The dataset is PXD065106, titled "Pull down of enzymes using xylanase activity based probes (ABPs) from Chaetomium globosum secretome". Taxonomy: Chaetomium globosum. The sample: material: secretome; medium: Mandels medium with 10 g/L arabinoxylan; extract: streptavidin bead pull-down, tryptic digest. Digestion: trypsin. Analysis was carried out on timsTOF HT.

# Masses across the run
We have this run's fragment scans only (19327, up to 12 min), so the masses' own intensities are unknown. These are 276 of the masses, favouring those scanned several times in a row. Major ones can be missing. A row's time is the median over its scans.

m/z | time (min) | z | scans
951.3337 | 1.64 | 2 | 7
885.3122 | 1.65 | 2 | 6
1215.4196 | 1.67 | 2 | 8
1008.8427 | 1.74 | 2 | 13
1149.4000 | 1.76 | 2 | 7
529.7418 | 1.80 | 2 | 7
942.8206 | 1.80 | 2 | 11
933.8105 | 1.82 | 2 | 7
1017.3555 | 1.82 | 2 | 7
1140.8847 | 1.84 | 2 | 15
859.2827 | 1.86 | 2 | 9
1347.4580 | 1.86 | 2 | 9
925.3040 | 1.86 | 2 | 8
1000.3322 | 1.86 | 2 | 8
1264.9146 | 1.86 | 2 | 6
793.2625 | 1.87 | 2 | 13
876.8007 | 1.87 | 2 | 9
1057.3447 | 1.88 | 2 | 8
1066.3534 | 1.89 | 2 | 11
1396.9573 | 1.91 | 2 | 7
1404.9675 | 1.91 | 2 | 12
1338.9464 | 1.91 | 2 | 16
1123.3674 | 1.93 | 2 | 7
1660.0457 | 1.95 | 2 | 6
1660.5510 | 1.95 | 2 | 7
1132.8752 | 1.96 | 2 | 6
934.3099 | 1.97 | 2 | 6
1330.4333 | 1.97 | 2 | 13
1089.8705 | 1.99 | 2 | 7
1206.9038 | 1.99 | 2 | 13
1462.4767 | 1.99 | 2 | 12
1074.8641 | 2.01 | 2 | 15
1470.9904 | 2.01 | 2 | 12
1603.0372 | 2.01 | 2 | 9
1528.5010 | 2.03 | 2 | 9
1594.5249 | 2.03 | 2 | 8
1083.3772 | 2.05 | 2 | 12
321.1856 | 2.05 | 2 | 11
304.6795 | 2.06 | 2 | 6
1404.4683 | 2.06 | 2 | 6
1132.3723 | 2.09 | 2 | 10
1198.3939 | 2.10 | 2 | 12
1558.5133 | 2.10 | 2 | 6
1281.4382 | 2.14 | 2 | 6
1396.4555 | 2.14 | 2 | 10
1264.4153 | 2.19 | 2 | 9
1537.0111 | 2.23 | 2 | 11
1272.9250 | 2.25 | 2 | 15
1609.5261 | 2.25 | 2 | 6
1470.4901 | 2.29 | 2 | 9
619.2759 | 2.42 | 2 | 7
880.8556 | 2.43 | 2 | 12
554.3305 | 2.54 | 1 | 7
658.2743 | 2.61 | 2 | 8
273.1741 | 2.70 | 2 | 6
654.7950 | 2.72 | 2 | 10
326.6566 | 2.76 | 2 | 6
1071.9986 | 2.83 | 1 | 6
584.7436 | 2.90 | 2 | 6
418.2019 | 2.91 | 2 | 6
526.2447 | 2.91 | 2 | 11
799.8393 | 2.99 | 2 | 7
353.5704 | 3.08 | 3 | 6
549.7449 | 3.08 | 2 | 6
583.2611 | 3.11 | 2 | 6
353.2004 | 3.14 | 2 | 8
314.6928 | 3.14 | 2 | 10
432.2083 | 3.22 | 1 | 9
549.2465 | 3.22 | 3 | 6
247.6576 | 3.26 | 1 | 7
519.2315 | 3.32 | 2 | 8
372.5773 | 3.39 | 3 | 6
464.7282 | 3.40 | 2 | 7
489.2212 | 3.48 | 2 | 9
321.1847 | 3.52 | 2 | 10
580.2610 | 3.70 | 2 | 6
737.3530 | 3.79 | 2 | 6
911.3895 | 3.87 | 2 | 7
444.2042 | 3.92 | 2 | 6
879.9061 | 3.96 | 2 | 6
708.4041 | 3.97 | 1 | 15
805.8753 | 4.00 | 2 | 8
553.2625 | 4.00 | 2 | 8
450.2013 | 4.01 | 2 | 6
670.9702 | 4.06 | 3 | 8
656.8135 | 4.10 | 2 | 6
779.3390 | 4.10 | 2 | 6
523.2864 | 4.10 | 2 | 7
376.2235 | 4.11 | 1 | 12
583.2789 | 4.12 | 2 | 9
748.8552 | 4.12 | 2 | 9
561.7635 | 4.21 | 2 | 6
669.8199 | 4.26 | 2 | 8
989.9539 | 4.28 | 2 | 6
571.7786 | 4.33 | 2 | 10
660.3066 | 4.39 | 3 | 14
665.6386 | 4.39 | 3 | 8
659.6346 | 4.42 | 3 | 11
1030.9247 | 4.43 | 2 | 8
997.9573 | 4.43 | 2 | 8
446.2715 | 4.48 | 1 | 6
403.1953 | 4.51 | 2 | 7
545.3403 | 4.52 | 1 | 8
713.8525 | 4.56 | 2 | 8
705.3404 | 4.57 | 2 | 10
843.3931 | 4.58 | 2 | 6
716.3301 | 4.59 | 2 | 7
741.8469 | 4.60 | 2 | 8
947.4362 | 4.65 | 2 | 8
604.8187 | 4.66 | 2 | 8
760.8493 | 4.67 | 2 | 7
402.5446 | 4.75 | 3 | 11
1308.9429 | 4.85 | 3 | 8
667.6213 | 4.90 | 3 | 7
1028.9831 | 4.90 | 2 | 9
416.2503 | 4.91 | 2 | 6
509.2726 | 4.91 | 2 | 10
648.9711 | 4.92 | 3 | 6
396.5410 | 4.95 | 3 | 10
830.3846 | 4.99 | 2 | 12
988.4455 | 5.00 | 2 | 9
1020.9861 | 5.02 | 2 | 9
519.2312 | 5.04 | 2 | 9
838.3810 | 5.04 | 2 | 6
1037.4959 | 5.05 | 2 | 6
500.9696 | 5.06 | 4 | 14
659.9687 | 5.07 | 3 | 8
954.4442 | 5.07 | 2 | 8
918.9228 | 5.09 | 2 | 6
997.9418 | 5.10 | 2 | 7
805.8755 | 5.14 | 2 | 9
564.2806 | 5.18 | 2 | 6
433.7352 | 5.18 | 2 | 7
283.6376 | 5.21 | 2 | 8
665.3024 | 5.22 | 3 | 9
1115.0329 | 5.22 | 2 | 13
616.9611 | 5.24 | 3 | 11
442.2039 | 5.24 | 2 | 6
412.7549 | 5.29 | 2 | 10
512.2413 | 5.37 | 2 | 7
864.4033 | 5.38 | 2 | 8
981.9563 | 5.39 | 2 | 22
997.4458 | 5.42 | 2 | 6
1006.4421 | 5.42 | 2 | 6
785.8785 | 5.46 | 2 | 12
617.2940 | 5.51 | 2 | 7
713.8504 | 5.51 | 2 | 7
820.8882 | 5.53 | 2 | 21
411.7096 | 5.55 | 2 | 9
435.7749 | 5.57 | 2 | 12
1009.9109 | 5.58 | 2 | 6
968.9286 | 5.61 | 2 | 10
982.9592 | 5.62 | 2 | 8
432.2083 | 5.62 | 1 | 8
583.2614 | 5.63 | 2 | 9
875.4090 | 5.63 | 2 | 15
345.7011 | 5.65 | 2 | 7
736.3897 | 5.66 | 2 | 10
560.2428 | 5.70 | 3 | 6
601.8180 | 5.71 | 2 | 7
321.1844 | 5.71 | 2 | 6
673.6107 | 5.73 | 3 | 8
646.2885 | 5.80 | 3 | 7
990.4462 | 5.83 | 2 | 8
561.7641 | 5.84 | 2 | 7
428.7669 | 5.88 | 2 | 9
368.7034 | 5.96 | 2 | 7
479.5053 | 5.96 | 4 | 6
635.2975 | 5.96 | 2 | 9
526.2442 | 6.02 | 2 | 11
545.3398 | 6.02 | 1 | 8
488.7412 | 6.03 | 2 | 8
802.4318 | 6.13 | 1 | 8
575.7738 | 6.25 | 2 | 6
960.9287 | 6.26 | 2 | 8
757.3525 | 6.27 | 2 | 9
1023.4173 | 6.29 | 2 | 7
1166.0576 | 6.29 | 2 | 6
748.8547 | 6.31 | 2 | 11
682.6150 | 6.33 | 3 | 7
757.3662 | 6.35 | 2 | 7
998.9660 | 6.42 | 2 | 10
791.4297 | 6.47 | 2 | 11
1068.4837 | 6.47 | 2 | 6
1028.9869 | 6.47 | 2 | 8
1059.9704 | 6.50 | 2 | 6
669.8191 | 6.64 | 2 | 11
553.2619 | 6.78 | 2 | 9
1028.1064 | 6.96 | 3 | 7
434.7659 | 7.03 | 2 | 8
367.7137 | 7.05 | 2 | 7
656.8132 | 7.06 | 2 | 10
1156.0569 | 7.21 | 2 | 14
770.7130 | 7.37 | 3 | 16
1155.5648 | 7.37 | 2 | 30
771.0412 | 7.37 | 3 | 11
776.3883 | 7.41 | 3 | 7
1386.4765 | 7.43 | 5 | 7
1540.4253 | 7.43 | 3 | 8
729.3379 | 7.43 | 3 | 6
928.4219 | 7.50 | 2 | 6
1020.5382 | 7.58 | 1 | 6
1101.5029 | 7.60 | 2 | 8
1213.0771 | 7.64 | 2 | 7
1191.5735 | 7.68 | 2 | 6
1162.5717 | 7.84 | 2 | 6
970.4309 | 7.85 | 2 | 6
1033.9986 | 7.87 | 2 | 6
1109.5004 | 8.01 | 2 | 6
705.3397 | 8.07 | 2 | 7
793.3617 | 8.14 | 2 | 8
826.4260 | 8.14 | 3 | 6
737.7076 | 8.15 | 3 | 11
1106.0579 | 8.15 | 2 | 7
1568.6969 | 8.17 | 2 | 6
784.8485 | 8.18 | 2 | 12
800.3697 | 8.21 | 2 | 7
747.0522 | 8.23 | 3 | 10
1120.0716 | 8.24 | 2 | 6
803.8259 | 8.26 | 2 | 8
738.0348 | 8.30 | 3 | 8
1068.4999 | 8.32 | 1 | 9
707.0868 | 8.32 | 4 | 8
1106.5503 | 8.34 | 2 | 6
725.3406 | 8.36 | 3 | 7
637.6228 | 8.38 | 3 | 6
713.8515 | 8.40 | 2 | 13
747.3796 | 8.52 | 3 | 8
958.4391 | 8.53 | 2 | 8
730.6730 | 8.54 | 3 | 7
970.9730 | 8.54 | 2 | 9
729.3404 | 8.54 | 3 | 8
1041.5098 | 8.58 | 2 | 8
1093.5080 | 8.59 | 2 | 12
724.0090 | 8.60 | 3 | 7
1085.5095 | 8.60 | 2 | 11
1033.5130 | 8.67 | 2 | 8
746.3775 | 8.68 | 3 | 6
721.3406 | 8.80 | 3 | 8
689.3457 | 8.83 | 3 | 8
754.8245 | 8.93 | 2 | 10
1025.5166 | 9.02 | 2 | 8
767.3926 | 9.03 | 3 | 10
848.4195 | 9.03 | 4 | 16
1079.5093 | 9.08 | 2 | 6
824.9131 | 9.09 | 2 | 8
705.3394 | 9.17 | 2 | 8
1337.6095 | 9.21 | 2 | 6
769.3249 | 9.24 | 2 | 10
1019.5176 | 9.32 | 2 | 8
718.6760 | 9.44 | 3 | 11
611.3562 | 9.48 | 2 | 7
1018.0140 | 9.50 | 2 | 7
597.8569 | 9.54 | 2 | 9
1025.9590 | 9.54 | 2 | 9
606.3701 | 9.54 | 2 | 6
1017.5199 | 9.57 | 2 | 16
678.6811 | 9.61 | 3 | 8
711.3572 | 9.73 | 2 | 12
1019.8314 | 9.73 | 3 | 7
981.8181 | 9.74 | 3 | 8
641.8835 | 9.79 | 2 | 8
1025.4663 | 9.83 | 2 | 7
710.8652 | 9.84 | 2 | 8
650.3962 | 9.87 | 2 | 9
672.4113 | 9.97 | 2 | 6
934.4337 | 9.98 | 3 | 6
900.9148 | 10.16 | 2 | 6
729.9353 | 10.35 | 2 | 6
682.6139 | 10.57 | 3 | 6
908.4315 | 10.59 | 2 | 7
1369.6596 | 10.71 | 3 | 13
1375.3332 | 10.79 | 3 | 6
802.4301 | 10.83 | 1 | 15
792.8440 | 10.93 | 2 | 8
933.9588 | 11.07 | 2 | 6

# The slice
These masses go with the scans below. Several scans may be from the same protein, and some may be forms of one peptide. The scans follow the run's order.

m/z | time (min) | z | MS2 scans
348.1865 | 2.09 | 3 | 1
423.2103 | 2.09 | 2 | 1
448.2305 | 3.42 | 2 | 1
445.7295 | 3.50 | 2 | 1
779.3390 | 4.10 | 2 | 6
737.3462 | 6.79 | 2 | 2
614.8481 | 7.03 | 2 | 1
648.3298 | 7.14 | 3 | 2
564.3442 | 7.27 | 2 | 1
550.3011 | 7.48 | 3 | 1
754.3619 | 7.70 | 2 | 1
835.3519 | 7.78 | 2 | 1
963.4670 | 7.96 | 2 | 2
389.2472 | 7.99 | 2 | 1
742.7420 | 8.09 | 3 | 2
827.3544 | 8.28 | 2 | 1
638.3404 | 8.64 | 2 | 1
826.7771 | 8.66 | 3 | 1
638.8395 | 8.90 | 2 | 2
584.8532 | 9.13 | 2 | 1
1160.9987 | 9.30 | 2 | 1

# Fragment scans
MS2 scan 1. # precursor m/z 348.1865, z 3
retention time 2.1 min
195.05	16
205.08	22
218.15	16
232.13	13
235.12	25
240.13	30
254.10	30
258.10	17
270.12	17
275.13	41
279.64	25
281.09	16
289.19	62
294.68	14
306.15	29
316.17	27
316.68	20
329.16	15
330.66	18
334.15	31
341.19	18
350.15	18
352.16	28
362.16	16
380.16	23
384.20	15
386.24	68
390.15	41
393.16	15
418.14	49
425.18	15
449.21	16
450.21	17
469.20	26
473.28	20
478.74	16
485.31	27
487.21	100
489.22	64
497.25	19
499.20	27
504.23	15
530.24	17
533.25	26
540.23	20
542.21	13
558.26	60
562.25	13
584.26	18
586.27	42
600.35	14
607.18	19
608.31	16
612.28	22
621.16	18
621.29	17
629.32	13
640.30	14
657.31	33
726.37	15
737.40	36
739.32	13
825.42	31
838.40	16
Leading candidate: APHHDVPAAK
ID confidence: confident
Protein: Plasma membrane ATPase (CHGG_10343, Q2GNW1)
Peak annotations: y2 at 218.15 | internal PAA at 240.13 | y3 at 289.19 | b3 at 306.15 | b6^2 at 329.16 | internal HDV at 352.16 | y4 at 386.24 | internal HHD at 390.15 | y5 at 485.31 | internal PHHD at 487.21 | internal HHDV at 489.22 | b5-H2O at 540.23 | internal PHHDV at 586.27 | y6 at 600.35 | a6 at 629.32 | b6 at 657.31 | y7 at 737.40 | b8 at 825.42

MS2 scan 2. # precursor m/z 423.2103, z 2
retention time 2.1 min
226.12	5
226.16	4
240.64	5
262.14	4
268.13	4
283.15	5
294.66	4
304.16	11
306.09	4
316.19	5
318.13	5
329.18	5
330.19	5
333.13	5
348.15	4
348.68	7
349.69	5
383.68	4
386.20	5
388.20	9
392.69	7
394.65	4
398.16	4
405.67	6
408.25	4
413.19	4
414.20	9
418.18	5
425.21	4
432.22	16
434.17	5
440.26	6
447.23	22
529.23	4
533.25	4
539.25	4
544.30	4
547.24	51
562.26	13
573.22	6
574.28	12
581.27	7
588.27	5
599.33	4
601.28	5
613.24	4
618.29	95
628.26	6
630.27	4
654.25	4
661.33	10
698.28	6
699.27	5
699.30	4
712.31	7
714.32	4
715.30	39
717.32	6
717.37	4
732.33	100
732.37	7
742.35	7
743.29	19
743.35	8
Leading candidate: INADQER
ID confidence: probable
Protein: Alpha-galactosidase (CHGG_10627, Q2GN27)
Peak annotations: y2 at 304.16 | a4 at 386.20 | b4 at 414.20 | y3 at 432.22 | y4-H2O at 529.23 | y5 at 618.29 | y6-H2O at 714.32 | y6-NH3 at 715.30 | y6 at 732.33

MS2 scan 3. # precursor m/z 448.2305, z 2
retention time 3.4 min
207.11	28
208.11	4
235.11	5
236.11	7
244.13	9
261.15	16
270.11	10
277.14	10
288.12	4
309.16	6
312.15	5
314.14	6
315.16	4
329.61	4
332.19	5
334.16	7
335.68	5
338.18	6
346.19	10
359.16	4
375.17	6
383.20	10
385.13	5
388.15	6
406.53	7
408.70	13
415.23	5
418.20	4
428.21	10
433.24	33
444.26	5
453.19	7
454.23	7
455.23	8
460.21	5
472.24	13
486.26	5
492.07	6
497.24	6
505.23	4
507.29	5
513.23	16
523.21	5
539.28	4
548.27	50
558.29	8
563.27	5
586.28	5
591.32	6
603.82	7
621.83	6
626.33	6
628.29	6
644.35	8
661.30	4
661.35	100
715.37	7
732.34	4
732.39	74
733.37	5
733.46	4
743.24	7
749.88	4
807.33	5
Leading candidate: YAIDTANK
ID confidence: confident
Protein: Alpha-galactosidase (CHGG_10627, Q2GN27)
Peak annotations: a2 at 207.11 | b2 at 235.11 | y2-NH3 at 244.13 | y2 at 261.15 | internal DTA-H2O at 270.11 | internal DTA at 288.12 | y3-NH3 at 315.16 | y3 at 332.19 | y4-H2O at 415.23 | y4 at 433.24 | y5 at 548.27 | y6 at 661.35 | y7-NH3 at 715.37 | y7 at 732.39

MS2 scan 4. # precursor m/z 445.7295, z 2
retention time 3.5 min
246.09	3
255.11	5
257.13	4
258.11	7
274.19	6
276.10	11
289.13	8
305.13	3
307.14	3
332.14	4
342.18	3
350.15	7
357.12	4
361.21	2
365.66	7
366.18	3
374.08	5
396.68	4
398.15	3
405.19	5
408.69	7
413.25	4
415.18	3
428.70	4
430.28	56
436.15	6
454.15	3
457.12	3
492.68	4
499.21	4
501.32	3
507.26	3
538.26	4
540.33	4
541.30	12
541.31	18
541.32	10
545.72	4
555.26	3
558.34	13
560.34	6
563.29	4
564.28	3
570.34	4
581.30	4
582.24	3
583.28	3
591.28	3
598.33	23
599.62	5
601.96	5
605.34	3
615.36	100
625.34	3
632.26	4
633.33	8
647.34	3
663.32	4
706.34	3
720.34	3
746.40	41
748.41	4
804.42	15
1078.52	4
Leading candidate: SGMGQGVVR
ID confidence: confident
Protein: Cell wall protein PhiA (CHGG_03705, Q2H3E1)
Peak annotations: internal GMG at 246.09 | y2 at 274.19 | b3 at 276.10 | internal GQGV at 342.18 | y4-NH3 at 413.25 | y4 at 430.28 | y5-NH3 at 541.31 | y5 at 558.34 | y6-NH3 at 598.33 | y6 at 615.36 | y7 at 746.40

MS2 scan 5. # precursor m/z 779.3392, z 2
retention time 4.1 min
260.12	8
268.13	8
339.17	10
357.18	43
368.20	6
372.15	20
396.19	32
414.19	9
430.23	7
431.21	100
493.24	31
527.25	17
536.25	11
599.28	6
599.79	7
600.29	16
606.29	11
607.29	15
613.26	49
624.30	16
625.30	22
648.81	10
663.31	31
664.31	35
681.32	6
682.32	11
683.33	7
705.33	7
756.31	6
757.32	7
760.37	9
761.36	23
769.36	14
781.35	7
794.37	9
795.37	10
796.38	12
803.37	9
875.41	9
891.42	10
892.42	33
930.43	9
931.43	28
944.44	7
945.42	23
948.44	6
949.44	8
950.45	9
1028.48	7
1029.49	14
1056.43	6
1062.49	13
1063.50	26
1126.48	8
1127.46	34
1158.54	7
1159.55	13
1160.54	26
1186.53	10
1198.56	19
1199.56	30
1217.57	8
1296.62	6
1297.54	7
Leading candidate: not identified

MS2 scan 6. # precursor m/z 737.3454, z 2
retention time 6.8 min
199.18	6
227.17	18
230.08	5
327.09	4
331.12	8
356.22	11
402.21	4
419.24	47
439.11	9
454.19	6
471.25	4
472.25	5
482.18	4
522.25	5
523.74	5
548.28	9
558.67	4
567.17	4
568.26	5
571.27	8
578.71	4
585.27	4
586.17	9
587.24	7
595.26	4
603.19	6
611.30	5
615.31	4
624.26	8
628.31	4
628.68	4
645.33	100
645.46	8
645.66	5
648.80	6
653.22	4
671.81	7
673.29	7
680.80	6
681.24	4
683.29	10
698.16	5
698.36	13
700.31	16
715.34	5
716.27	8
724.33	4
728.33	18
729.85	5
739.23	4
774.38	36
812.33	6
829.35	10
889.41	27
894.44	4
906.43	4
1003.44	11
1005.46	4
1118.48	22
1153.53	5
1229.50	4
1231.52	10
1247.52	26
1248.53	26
Leading candidate: LLEDNDEPEPFR
ID confidence: confident
Protein: Xaa-Pro aminopeptidase (CHGG_03600, Q2H854)
Peak annotations: a2 at 199.18 | b2 at 227.17 | internal DN at 230.08 | b3 at 356.22 | y3-NH3 at 402.21 | y3 at 419.24 | b4 at 471.25 | y4 at 548.28 | b5-NH3 at 568.26 | y10^2 at 624.26 | y5-NH3 at 628.31 | y5 at 645.33 | y11-H2O^2 at 671.81 | y11^2 at 680.80 | b6-NH3 at 683.29 | b6 at 700.31 | precursor-H2O^2 at 728.33 | y6 at 774.38 | b7-NH3 at 812.33 | b7 at 829.35 | y7 at 889.41 | y8 at 1003.44 | y9 at 1118.48 | y10-H2O at 1229.50 | y10 at 1247.52 | y10+i at 1248.53

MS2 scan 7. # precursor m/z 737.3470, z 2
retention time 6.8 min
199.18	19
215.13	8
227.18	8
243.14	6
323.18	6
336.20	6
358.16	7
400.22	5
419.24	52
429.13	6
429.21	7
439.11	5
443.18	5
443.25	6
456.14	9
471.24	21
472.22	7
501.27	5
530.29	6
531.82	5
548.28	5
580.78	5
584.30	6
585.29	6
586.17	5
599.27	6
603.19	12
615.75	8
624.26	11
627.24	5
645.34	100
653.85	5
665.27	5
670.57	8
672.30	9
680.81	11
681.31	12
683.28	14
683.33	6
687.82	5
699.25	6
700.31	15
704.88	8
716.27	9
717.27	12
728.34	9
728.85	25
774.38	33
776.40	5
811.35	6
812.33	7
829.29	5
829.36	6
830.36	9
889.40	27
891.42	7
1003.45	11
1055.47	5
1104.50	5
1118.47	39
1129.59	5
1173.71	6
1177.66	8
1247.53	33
The same precursor as scan 6 and at about the same time. Shared peaks include scan 6's y5, y6, y7, y8, y9, y10, y10^2 and y11^2.
Leading candidate: LLEDNDEPEPFR
ID confidence: confident
Protein: Xaa-Pro aminopeptidase (CHGG_03600, Q2H854)
Peak annotations: a2 at 199.18 | b2 at 227.18 | internal LED at 358.16 | y3 at 419.24 | a4 at 443.25 | b4 at 471.24 | y4 at 548.28 | b5 at 585.29 | y10-NH3^2 at 615.75 | y10^2 at 624.26 | y5 at 645.34 | y11-NH3^2 at 672.30 | y11^2 at 680.81 | y11^2+i at 681.31 | b6-NH3 at 683.28 | b6 at 700.31 | precursor-H2O^2 at 728.34 | precursor-NH3^2 at 728.85 | y6 at 774.38 | b7-H2O at 811.35 | b7-NH3 at 812.33 | b7 at 829.36 | y7 at 889.40 | y8 at 1003.45 | b9 at 1055.47 | y9 at 1118.47 | y10 at 1247.53

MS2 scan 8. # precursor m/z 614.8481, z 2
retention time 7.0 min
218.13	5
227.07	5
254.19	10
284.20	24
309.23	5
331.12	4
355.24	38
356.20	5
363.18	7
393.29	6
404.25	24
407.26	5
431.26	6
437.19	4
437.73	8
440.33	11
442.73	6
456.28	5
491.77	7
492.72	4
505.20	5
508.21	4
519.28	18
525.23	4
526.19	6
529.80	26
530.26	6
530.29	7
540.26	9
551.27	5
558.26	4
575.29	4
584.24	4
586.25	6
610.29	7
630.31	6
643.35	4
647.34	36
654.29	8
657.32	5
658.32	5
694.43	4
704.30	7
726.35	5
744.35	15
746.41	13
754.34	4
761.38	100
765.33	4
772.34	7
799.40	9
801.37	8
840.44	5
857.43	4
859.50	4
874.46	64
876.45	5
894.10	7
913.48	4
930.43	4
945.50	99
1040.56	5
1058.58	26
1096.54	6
Leading candidate: GIIAINQDSLGK
ID confidence: confident
Protein: Alpha-galactosidase (CHGG_10627, Q2GN27)
Peak annotations: b3 at 284.20 | internal QDS at 331.12 | b4 at 355.24 | y4 at 404.25 | y8^2 at 437.73 | y5 at 519.28 | y10^2 at 529.80 | y6-NH3 at 630.31 | y6 at 647.34 | y7-NH3 at 744.35 | y7 at 761.38 | y8-NH3 at 857.43 | y8 at 874.46 | y9 at 945.50 | y10-H2O at 1040.56 | y10 at 1058.58

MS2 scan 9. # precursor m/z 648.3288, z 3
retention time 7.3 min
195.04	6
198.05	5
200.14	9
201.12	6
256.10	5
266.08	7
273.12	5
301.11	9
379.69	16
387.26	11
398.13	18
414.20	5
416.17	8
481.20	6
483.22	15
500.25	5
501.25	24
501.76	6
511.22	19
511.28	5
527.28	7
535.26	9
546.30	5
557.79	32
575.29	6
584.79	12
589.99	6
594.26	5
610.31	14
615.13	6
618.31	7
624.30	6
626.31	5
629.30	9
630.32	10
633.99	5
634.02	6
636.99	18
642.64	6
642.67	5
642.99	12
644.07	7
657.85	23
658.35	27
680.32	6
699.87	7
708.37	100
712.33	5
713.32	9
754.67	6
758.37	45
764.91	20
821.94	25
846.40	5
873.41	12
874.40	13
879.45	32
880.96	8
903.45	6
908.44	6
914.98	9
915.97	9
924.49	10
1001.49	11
Leading candidate: GGADNLTTVIKDPDEIER
ID confidence: confident
Protein: Xaa-Pro aminopeptidase (CHGG_03600, Q2H854)
Peak annotations: a4 at 273.12 | b4 at 301.11 | y6^2 at 379.69 | b5-NH3 at 398.13 | internal ADNL at 414.20 | y8^2 at 501.25 | b6-NH3 at 511.22 | b11-NH3^2 at 527.28 | y4 at 546.30 | y9^2 at 557.79 | b12-NH3^2 at 584.79 | y16^3 at 610.31 | b7 at 629.30 | precursor-NH3^3 at 642.64 | y11^2 at 657.85 | y11^2+i at 658.35 | y12-NH3^2 at 699.87 | y12^2 at 708.37 | b8-H2O at 712.33 | b8-NH3 at 713.32 | y6 at 758.37 | y13^2 at 764.91 | y14^2 at 821.94 | y7 at 873.41 | y15^2 at 879.45 | y16^2 at 914.98 | b10-H2O at 924.49 | y8 at 1001.49

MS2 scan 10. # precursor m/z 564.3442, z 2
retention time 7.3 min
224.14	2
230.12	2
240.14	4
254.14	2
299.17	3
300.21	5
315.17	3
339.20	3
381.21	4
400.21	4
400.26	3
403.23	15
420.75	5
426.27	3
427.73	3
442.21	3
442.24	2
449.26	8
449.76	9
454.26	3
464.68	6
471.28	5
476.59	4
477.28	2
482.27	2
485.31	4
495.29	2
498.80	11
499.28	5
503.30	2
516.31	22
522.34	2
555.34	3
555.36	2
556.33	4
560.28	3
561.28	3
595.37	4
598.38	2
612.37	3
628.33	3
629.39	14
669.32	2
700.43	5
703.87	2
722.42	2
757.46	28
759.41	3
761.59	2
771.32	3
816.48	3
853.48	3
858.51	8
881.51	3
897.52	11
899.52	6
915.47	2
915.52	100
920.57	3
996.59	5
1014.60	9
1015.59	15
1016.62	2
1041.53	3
Leading candidate: IVGTGALLVER
ID confidence: confident
Protein: Glucosamine 6-phosphate N-acetyltransferase (CHGG_06642, Q2H3X3)
Peak annotations: internal VGTG at 315.17 | y3 at 403.23 | y8-H2O^2 at 420.75 | y9-H2O^2 at 449.26 | y9-H2O^2+i at 449.76 | y10-H2O^2 at 498.80 | y4 at 516.31 | precursor-H2O^2 at 555.34 | b7 at 612.37 | y5 at 629.39 | y6 at 700.43 | y7 at 757.46 | y8 at 858.51 | y9-H2O at 897.52 | y9 at 915.52 | y10-H2O at 996.59 | y10 at 1014.60

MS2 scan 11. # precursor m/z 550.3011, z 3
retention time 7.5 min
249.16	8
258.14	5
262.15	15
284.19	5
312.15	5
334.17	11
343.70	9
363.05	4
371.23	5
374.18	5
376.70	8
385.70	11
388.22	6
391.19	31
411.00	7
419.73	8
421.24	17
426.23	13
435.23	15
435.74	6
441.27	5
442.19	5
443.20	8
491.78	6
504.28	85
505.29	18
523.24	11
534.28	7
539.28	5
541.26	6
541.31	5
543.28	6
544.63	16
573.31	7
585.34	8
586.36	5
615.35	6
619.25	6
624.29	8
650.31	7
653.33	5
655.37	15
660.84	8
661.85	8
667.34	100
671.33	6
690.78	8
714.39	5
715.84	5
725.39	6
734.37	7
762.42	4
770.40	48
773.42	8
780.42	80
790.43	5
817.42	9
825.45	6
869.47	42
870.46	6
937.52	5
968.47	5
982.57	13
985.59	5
Leading candidate: TKVPDATGVLYLESR
ID confidence: confident
Protein: Xaa-Pro aminopeptidase (CHGG_03600, Q2H854)
Peak annotations: internal TGV at 258.14 | y2 at 262.15 | internal VPD at 312.15 | y5^2 at 334.17 | internal TGVL at 371.23 | b8-H2O^2 at 376.70 | b8^2 at 385.70 | y3 at 391.19 | b9-H2O^2 at 426.23 | b9^2 at 435.23 | internal PDATG at 442.19 | b10^2 at 491.78 | y4 at 504.28 | internal PDATGV at 541.26 | b11^2 at 573.31 | y5-NH3 at 650.31 | y12^2 at 660.84 | y5 at 667.34 | b8 at 770.40 | y6 at 780.42 | b9 at 869.47 | b10 at 982.57

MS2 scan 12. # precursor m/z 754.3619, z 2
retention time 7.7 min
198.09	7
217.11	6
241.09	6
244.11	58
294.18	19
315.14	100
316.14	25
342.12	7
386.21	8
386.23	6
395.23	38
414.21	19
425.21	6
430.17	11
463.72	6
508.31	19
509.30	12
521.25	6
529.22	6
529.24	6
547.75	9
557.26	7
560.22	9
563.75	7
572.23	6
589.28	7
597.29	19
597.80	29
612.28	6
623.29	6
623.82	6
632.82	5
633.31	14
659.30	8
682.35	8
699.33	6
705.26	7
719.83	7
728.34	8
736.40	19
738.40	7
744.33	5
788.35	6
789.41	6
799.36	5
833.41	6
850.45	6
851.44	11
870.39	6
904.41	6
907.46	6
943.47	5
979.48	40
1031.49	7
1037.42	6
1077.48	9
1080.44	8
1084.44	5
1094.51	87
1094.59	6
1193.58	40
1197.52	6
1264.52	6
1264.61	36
Leading candidate: GWAVDENNNLTFK
ID confidence: confident
Protein: Cell wall protein PhiA (CHGG_03705, Q2H3E1)
Peak annotations: b2 at 244.11 | y2 at 294.18 | b3 at 315.14 | y3 at 395.23 | b4 at 414.21 | y4 at 508.31 | b5 at 529.24 | y9^2 at 547.75 | y10^2 at 597.29 | y11-H2O^2 at 623.82 | y11^2 at 632.82 | y6 at 736.40 | y7-NH3 at 833.41 | y7 at 850.45 | y8 at 979.48 | y9-NH3 at 1077.48 | y9 at 1094.51 | y10 at 1193.58 | b11-NH3 at 1197.52 | y11 at 1264.61

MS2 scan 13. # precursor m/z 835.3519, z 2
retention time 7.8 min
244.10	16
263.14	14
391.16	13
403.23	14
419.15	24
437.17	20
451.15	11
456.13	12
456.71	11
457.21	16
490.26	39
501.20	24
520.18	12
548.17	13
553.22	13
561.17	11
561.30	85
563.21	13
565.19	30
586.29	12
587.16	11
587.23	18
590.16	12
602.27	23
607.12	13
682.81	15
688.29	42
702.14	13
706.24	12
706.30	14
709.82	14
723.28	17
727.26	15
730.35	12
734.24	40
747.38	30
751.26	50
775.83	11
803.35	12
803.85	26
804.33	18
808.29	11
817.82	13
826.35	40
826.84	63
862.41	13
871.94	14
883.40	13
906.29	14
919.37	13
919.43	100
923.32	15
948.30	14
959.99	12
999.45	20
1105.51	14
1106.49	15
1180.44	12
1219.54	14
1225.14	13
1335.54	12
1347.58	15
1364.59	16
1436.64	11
Leading candidate: M[Oxidation]STDNWGDWASVER
ID confidence: confident
Protein: Alpha-galactosidase (CHGG_10627, Q2GN27)
Peak annotations: y3 at 403.23 | b4 at 451.15 | y4 at 490.26 | b5-CH4SO at 501.20 | b5-NH3 at 548.17 | y5 at 561.30 | b5 at 565.19 | a6 at 723.28 | y6-NH3 at 730.35 | b6-NH3 at 734.24 | y6 at 747.38 | b6 at 751.26 | precursor-CH4SO^2 at 803.35 | b7 at 808.29 | precursor-H2O^2 at 826.35 | precursor-NH3^2 at 826.84 | y7 at 862.41 | b8-NH3 at 906.29 | y8 at 919.43 | b8 at 923.32 | y9 at 1105.51 | b10 at 1180.44 | y10 at 1219.54

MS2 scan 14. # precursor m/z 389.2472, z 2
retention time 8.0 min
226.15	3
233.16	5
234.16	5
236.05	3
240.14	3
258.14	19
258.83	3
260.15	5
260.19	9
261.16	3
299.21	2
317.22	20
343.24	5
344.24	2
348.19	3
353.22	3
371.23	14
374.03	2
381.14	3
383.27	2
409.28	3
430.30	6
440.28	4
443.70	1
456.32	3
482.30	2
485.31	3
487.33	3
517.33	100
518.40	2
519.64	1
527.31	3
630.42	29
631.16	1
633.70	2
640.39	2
Leading candidate: FISLGLK
ID confidence: confident
Protein: Alpha-galactosidase (CHGG_10627, Q2GN27)
Peak annotations: a2 at 233.16 | internal SLG-H2O at 240.14 | internal SLG at 258.14 | y2 at 260.19 | b2 at 261.16 | y3-H2O at 299.21 | y3 at 317.22 | b3 at 348.19 | internal ISLG at 371.23 | y4 at 430.30 | y5 at 517.33 | y6 at 630.42

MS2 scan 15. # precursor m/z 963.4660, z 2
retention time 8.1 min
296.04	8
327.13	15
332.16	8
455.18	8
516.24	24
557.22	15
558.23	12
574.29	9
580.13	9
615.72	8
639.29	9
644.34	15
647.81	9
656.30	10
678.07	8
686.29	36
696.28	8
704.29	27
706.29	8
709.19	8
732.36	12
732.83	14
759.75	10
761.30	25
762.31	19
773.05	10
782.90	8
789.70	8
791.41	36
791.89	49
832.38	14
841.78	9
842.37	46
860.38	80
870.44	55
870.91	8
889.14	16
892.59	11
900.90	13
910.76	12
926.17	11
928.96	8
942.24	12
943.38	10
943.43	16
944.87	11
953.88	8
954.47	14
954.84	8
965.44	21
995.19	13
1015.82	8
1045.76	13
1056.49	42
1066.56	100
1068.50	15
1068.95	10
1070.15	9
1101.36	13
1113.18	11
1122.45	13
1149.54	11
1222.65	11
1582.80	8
Leading candidate: ADGTPDFGVPVPEGDTPVR
ID confidence: probable
Protein: Uncharacterized protein (CHGG_03607, Q2H847)
Peak annotations: b4-H2O at 327.13 | internal PDFGV at 516.24 | b6 at 557.22 | y6 at 644.34 | b7-H2O at 686.29 | b7 at 704.29 | b8 at 761.30 | y15-NH3^2 at 782.90 | y15^2 at 791.41 | a9 at 832.38 | b9-H2O at 842.37 | b9 at 860.38 | y8 at 870.44 | precursor-H2O^2 at 954.47 | b11 at 1056.49 | y10 at 1066.56 | y12 at 1222.65

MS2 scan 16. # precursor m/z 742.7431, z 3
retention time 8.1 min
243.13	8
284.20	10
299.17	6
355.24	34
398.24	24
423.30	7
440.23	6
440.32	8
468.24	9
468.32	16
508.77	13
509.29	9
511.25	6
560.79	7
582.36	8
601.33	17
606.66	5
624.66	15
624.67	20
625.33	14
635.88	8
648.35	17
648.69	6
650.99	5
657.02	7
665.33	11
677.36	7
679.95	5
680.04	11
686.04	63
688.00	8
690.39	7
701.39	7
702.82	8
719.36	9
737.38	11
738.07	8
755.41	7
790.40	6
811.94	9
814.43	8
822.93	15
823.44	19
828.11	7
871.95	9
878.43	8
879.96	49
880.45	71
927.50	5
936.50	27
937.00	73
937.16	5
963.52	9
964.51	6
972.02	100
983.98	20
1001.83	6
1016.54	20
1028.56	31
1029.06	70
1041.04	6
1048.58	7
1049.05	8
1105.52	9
Against scan 8, the neutral mass is about 997.53 Da heavier. Recurring here: scan 8's b3 and b4. Shifted by that mass, divided by the ion's charge: that scan's y8^2 to 936.50 (y18^2 here), y10^2 to 1028.56 (y20^2 here).
Leading candidate: GIIAINQDSLGKPATTFTPPGK
ID confidence: probable
Protein: Alpha-galactosidase (CHGG_10627, Q2GN27)
Peak annotations: b3 at 284.20 | internal AIN at 299.17 | b4 at 355.24 | y4 at 398.24 | a5 at 440.32 | b5 at 468.32 | y10^2 at 508.77 | b6 at 582.36 | y12^2 at 601.33 | y19^3 at 648.35 | y20^3 at 686.04 | y14^2 at 701.39 | y16-NH3^2 at 814.43 | y16^2 at 822.93 | y16^2+i at 823.44 | y17^2 at 879.96 | y17^2+i at 880.45 | y18-H2O^2 at 927.50 | y18^2 at 936.50 | b19^2 at 963.52 | y19^2 at 972.02 | y10 at 1016.54 | y20^2 at 1028.56 | y20^2+i at 1029.06

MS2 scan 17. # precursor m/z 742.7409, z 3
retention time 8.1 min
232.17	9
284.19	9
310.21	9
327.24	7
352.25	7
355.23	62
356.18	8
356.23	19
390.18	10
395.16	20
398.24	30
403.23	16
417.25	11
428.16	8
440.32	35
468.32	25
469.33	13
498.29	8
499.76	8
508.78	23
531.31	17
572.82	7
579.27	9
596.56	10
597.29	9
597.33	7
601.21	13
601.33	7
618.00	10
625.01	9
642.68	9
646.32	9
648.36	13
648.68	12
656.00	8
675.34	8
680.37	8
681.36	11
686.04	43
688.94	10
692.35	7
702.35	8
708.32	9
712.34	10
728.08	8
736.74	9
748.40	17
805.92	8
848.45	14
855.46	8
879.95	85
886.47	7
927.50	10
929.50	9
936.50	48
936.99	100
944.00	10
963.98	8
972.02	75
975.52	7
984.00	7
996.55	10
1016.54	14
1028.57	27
The same precursor as scan 16 and at about the same time. Shared peaks include that scan's y10, y10^2, y12^2, y17^2, y18^2, y19^2, y20^2 and y20^3.
Leading candidate: GIIAINQDSLGKPATTFTPPGK
ID confidence: probable
Protein: Alpha-galactosidase (CHGG_10627, Q2GN27)
Peak annotations: b3 at 284.19 | a4 at 327.24 | b4 at 355.23 | y4 at 398.24 | a5 at 440.32 | b5 at 468.32 | y10-H2O^2 at 499.76 | y10^2 at 508.78 | y11^2 at 572.82 | b12-NH3^2 at 597.33 | y12^2 at 601.33 | b14-NH3^2 at 681.36 | y20^3 at 686.04 | precursor-H2O^3 at 736.74 | y8 at 848.45 | b17-H2O^2 at 855.46 | y17^2 at 879.95 | y18-H2O^2 at 927.50 | y18^2 at 936.50 | y18^2+i at 936.99 | y19^2 at 972.02 | y10 at 1016.54 | y20^2 at 1028.57

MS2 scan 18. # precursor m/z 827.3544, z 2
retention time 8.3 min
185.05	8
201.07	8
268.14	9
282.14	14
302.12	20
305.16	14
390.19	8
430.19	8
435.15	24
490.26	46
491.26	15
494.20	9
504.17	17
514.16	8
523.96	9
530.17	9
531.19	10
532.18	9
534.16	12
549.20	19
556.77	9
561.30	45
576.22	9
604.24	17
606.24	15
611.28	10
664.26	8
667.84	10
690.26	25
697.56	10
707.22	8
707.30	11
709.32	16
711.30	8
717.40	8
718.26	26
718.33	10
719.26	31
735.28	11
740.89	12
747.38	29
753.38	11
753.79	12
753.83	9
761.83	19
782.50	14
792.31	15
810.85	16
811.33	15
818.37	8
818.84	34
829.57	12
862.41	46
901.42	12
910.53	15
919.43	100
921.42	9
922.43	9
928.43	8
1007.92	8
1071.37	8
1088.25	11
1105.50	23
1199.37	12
Relative to scan 13, this peptide measures about 15.99 Da lighter. The peaks in common include scan 13's y4, y5, y6, y7, y8 and y9. Moved by the same mass: scan 13's b4 to 435.15, b5 to 549.20, b6 to 735.28, b7 to 792.31.
Leading candidate: MSTDNWGDWASVER
ID confidence: confident
Protein: Alpha-galactosidase (CHGG_10627, Q2GN27)
Peak annotations: b2-H2O at 201.07 | b3-H2O at 302.12 | b4 at 435.15 | y4 at 490.26 | b5-H2O at 531.19 | b5-NH3 at 532.18 | b5 at 549.20 | y5 at 561.30 | y12-H2O^2 at 709.32 | b6-NH3 at 718.26 | b6 at 735.28 | y6 at 747.38 | y13^2 at 761.83 | b7 at 792.31 | precursor-NH3^2 at 818.84 | y7 at 862.41 | y8-H2O at 901.42 | y8 at 919.43 | y9 at 1105.50

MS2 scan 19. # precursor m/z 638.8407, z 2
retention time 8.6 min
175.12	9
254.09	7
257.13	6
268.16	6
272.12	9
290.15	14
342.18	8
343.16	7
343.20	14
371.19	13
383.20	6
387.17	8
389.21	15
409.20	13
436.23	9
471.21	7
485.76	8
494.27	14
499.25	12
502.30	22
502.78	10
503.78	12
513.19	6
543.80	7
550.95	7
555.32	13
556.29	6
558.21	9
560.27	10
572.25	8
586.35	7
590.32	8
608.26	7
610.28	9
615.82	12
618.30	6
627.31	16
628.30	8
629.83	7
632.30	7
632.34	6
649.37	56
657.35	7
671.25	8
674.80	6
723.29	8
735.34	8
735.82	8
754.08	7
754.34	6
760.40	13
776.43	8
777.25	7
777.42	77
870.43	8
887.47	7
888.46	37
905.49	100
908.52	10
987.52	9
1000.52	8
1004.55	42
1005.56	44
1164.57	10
Leading candidate: GDVVQQFLVDR with an M+1 precursor
ID confidence: confident
Protein: Cell wall protein PhiA (CHGG_03705, Q2H3E1)
Peak annotations: y1 at 175.12 | internal QQ at 257.13 | b3 at 272.12 | y2 at 290.15 | a4 at 343.20 | b4 at 371.19 | y3 at 389.21 | y8-NH3^2 at 494.27 | b5 at 499.25 | y4 at 502.30 | y8^2 at 502.78 | y9-NH3^2 at 543.80 | b6-NH3 at 610.28 | b6 at 627.31 | precursor-NH3^2 at 629.83 | y5-NH3 at 632.34 | y5 at 649.37 | y6-NH3 at 760.40 | y6 at 777.42 | b8-NH3 at 870.43 | b8 at 887.47 | y7-NH3 at 888.46 | y7 at 905.49 | y8-NH3 at 987.52 | y8 at 1004.55 | y8+i at 1005.56

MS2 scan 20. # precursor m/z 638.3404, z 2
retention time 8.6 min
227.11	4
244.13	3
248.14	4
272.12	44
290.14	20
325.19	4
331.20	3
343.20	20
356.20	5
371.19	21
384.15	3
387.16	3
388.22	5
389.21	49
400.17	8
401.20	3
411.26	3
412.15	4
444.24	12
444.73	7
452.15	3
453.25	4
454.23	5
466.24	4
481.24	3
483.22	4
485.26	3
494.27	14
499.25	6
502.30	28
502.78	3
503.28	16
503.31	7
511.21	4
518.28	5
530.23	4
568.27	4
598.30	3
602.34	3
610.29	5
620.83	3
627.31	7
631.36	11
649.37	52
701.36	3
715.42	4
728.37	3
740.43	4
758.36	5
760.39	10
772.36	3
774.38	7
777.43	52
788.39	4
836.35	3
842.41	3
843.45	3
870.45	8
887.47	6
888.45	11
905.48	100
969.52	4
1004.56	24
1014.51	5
Leading candidate: GDVVQQFLVDR
ID confidence: confident
Protein: Cell wall protein PhiA (CHGG_03705, Q2H3E1)
Peak annotations: a3 at 244.13 | b3 at 272.12 | y2 at 290.14 | y5^2 at 325.19 | a4 at 343.20 | internal VQQ at 356.20 | b4 at 371.19 | y3 at 389.21 | y7-H2O^2 at 444.24 | y7-NH3^2 at 444.73 | b5-H2O at 481.24 | y8-NH3^2 at 494.27 | b5 at 499.25 | y4 at 502.30 | y8^2 at 502.78 | b6-NH3 at 610.29 | b6 at 627.31 | y5-H2O at 631.36 | y5 at 649.37 | y6-NH3 at 760.39 | b7 at 774.38 | y6 at 777.43 | b8-NH3 at 870.45 | b8 at 887.47 | y7-NH3 at 888.45 | y7 at 905.48 | b9-NH3 at 969.52 | y8 at 1004.56

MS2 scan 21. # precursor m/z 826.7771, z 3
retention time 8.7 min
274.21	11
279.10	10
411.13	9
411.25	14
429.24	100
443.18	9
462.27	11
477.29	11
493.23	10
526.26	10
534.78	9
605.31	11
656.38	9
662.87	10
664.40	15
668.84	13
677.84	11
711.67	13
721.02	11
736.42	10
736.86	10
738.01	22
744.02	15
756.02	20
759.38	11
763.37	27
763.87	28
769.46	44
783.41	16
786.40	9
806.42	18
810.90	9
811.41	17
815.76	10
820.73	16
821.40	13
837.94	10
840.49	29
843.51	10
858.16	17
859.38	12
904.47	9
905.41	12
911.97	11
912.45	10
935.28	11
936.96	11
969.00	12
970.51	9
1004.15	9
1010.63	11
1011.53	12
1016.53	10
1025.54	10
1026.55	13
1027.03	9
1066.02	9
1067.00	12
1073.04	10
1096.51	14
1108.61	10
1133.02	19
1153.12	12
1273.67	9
Leading candidate: SASPIHFATVGASQNGIALNLPANK
ID confidence: probable
Protein: Cell wall protein PhiA (CHGG_03705, Q2H3E1)
Peak annotations: y4 at 429.24 | y9^2 at 477.29 | b11^2 at 534.78 | y6 at 656.38 | b14-H2O^2 at 668.84 | b14^2 at 677.84 | b16^2 at 763.37 | b16^2+i at 763.87 | y7 at 769.46 | a8 at 783.41 | b17-H2O^2 at 810.90 | b8 at 811.41 | y8 at 840.49 | b19^2 at 911.97 | b9 at 912.45 | b20^2 at 969.00 | b10 at 1011.53 | b21-H2O^2 at 1016.53 | b21^2 at 1025.54 | y22-NH3^2 at 1108.61

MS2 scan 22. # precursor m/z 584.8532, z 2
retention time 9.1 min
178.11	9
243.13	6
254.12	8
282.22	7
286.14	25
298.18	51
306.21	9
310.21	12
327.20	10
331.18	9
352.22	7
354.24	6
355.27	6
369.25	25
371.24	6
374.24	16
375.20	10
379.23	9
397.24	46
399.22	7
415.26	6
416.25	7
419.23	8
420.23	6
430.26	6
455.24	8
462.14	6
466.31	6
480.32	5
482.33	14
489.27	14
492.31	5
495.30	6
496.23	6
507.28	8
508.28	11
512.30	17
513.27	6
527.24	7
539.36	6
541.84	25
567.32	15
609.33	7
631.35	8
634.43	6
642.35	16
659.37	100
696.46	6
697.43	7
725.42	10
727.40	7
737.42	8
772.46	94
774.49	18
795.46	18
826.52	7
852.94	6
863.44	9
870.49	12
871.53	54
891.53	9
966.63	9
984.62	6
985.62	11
Leading candidate: SPLVLGLDLNK
ID confidence: confident
Protein: Alpha-galactosidase (CHGG_10627, Q2GN27)
Peak annotations: internal GLD at 286.14 | b3 at 298.18 | internal PLV at 310.21 | a4 at 369.25 | y3 at 374.24 | b4-H2O at 379.23 | b4 at 397.24 | internal LGLD at 399.22 | y4 at 489.27 | b5-H2O at 492.31 | y6-NH3 at 642.35 | y6 at 659.37 | y7 at 772.46 | b8 at 795.46 | y8 at 871.53 | y9 at 984.62

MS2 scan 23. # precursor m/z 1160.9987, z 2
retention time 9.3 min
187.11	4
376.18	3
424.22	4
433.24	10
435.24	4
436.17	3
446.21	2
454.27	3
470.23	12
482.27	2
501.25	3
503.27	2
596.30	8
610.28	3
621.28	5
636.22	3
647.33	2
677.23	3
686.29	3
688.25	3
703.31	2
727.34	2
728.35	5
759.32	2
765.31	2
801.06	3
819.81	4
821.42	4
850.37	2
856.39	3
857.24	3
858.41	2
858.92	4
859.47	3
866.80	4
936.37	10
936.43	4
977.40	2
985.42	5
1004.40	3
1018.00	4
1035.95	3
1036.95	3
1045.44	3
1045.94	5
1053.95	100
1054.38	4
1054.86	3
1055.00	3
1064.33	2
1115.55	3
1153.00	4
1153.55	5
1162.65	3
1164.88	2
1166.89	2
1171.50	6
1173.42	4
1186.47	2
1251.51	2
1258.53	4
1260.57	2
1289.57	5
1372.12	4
Leading candidate: DVPGLSDSEYSWEEMYTGQK
ID confidence: probable
Protein: Alpha-galactosidase (CHGG_10627, Q2GN27)
Peak annotations: a2 at 187.11 | y4 at 433.24 | b5 at 482.27 | y5 at 596.30 | y6 at 727.34 | y7 at 856.39 | y8 at 985.42 | b10-H2O at 1045.44 | y18^2 at 1053.95 | y9 at 1171.50 | y10 at 1258.53

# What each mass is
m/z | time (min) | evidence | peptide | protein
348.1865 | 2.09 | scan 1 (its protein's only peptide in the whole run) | APHHDVPAAK | Plasma membrane ATPase (Q2GNW1) (rests on one peptide)
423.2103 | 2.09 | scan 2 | INADQER | Alpha-galactosidase (Q2GN27)
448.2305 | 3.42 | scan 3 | YAIDTANK | Alpha-galactosidase (Q2GN27)
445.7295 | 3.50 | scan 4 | SGMGQGVVR | Cell wall protein PhiA (Q2H3E1)
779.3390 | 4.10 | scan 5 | unlabelled | -
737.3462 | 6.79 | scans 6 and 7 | LLEDNDEPEPFR | Xaa-Pro aminopeptidase (Q2H854)
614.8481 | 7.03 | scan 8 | GIIAINQDSLGK | Alpha-galactosidase (Q2GN27)
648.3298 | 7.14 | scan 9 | GGADNLTTVIKDPDEIER | Xaa-Pro aminopeptidase (Q2H854)
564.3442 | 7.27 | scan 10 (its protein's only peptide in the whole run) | IVGTGALLVER | Glucosamine 6-phosphate N-acetyltransferase (Q2H3X3) (rests on one peptide)
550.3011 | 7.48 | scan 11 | TKVPDATGVLYLESR | Xaa-Pro aminopeptidase (Q2H854)
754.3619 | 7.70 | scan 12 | GWAVDENNNLTFK | Cell wall protein PhiA (Q2H3E1)
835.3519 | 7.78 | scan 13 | M[Oxidation]STDNWGDWASVER | Alpha-galactosidase (Q2GN27)
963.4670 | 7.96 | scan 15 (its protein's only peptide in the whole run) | ADGTPDFGVPVPEGDTPVR | Uncharacterized protein (Q2H847) (rests on one peptide)
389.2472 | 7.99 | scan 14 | FISLGLK | Alpha-galactosidase (Q2GN27)
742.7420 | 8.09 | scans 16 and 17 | GIIAINQDSLGKPATTFTPPGK | Alpha-galactosidase (Q2GN27)
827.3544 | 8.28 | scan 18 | MSTDNWGDWASVER | Alpha-galactosidase (Q2GN27)
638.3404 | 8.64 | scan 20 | GDVVQQFLVDR | Cell wall protein PhiA (Q2H3E1)
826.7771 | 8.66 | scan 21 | SASPIHFATVGASQNGIALNLPANK | Cell wall protein PhiA (Q2H3E1)
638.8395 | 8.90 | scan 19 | GDVVQQFLVDR with an M+1 precursor | Cell wall protein PhiA (Q2H3E1)
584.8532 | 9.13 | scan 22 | SPLVLGLDLNK | Alpha-galactosidase (Q2GN27)
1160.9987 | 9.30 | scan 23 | DVPGLSDSEYSWEEMYTGQK | Alpha-galactosidase (Q2GN27)

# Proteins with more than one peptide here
- Scans 2, 3, 8, 13, 14, 16, 17, 18, 22 and 23: 8 peptides of Alpha-galactosidase (CHGG_10627, Q2GN27). These scans cover residues 51-65, 222-235, 265-271, 282-292, 305-326 and 365-384 of its 417 residues.
- Scans 4, 12, 19, 20 and 21: 4 peptides of Cell wall protein PhiA (CHGG_03705, Q2H3E1). These scans cover residues 41-65, 94-113 and 130-142 of its 195 residues.
- Scans 6, 7, 9 and 11: 3 peptides of Xaa-Pro aminopeptidase (CHGG_03600, Q2H854). These scans cover residues 266-280, 284-295 and 670-687 of its 692 residues.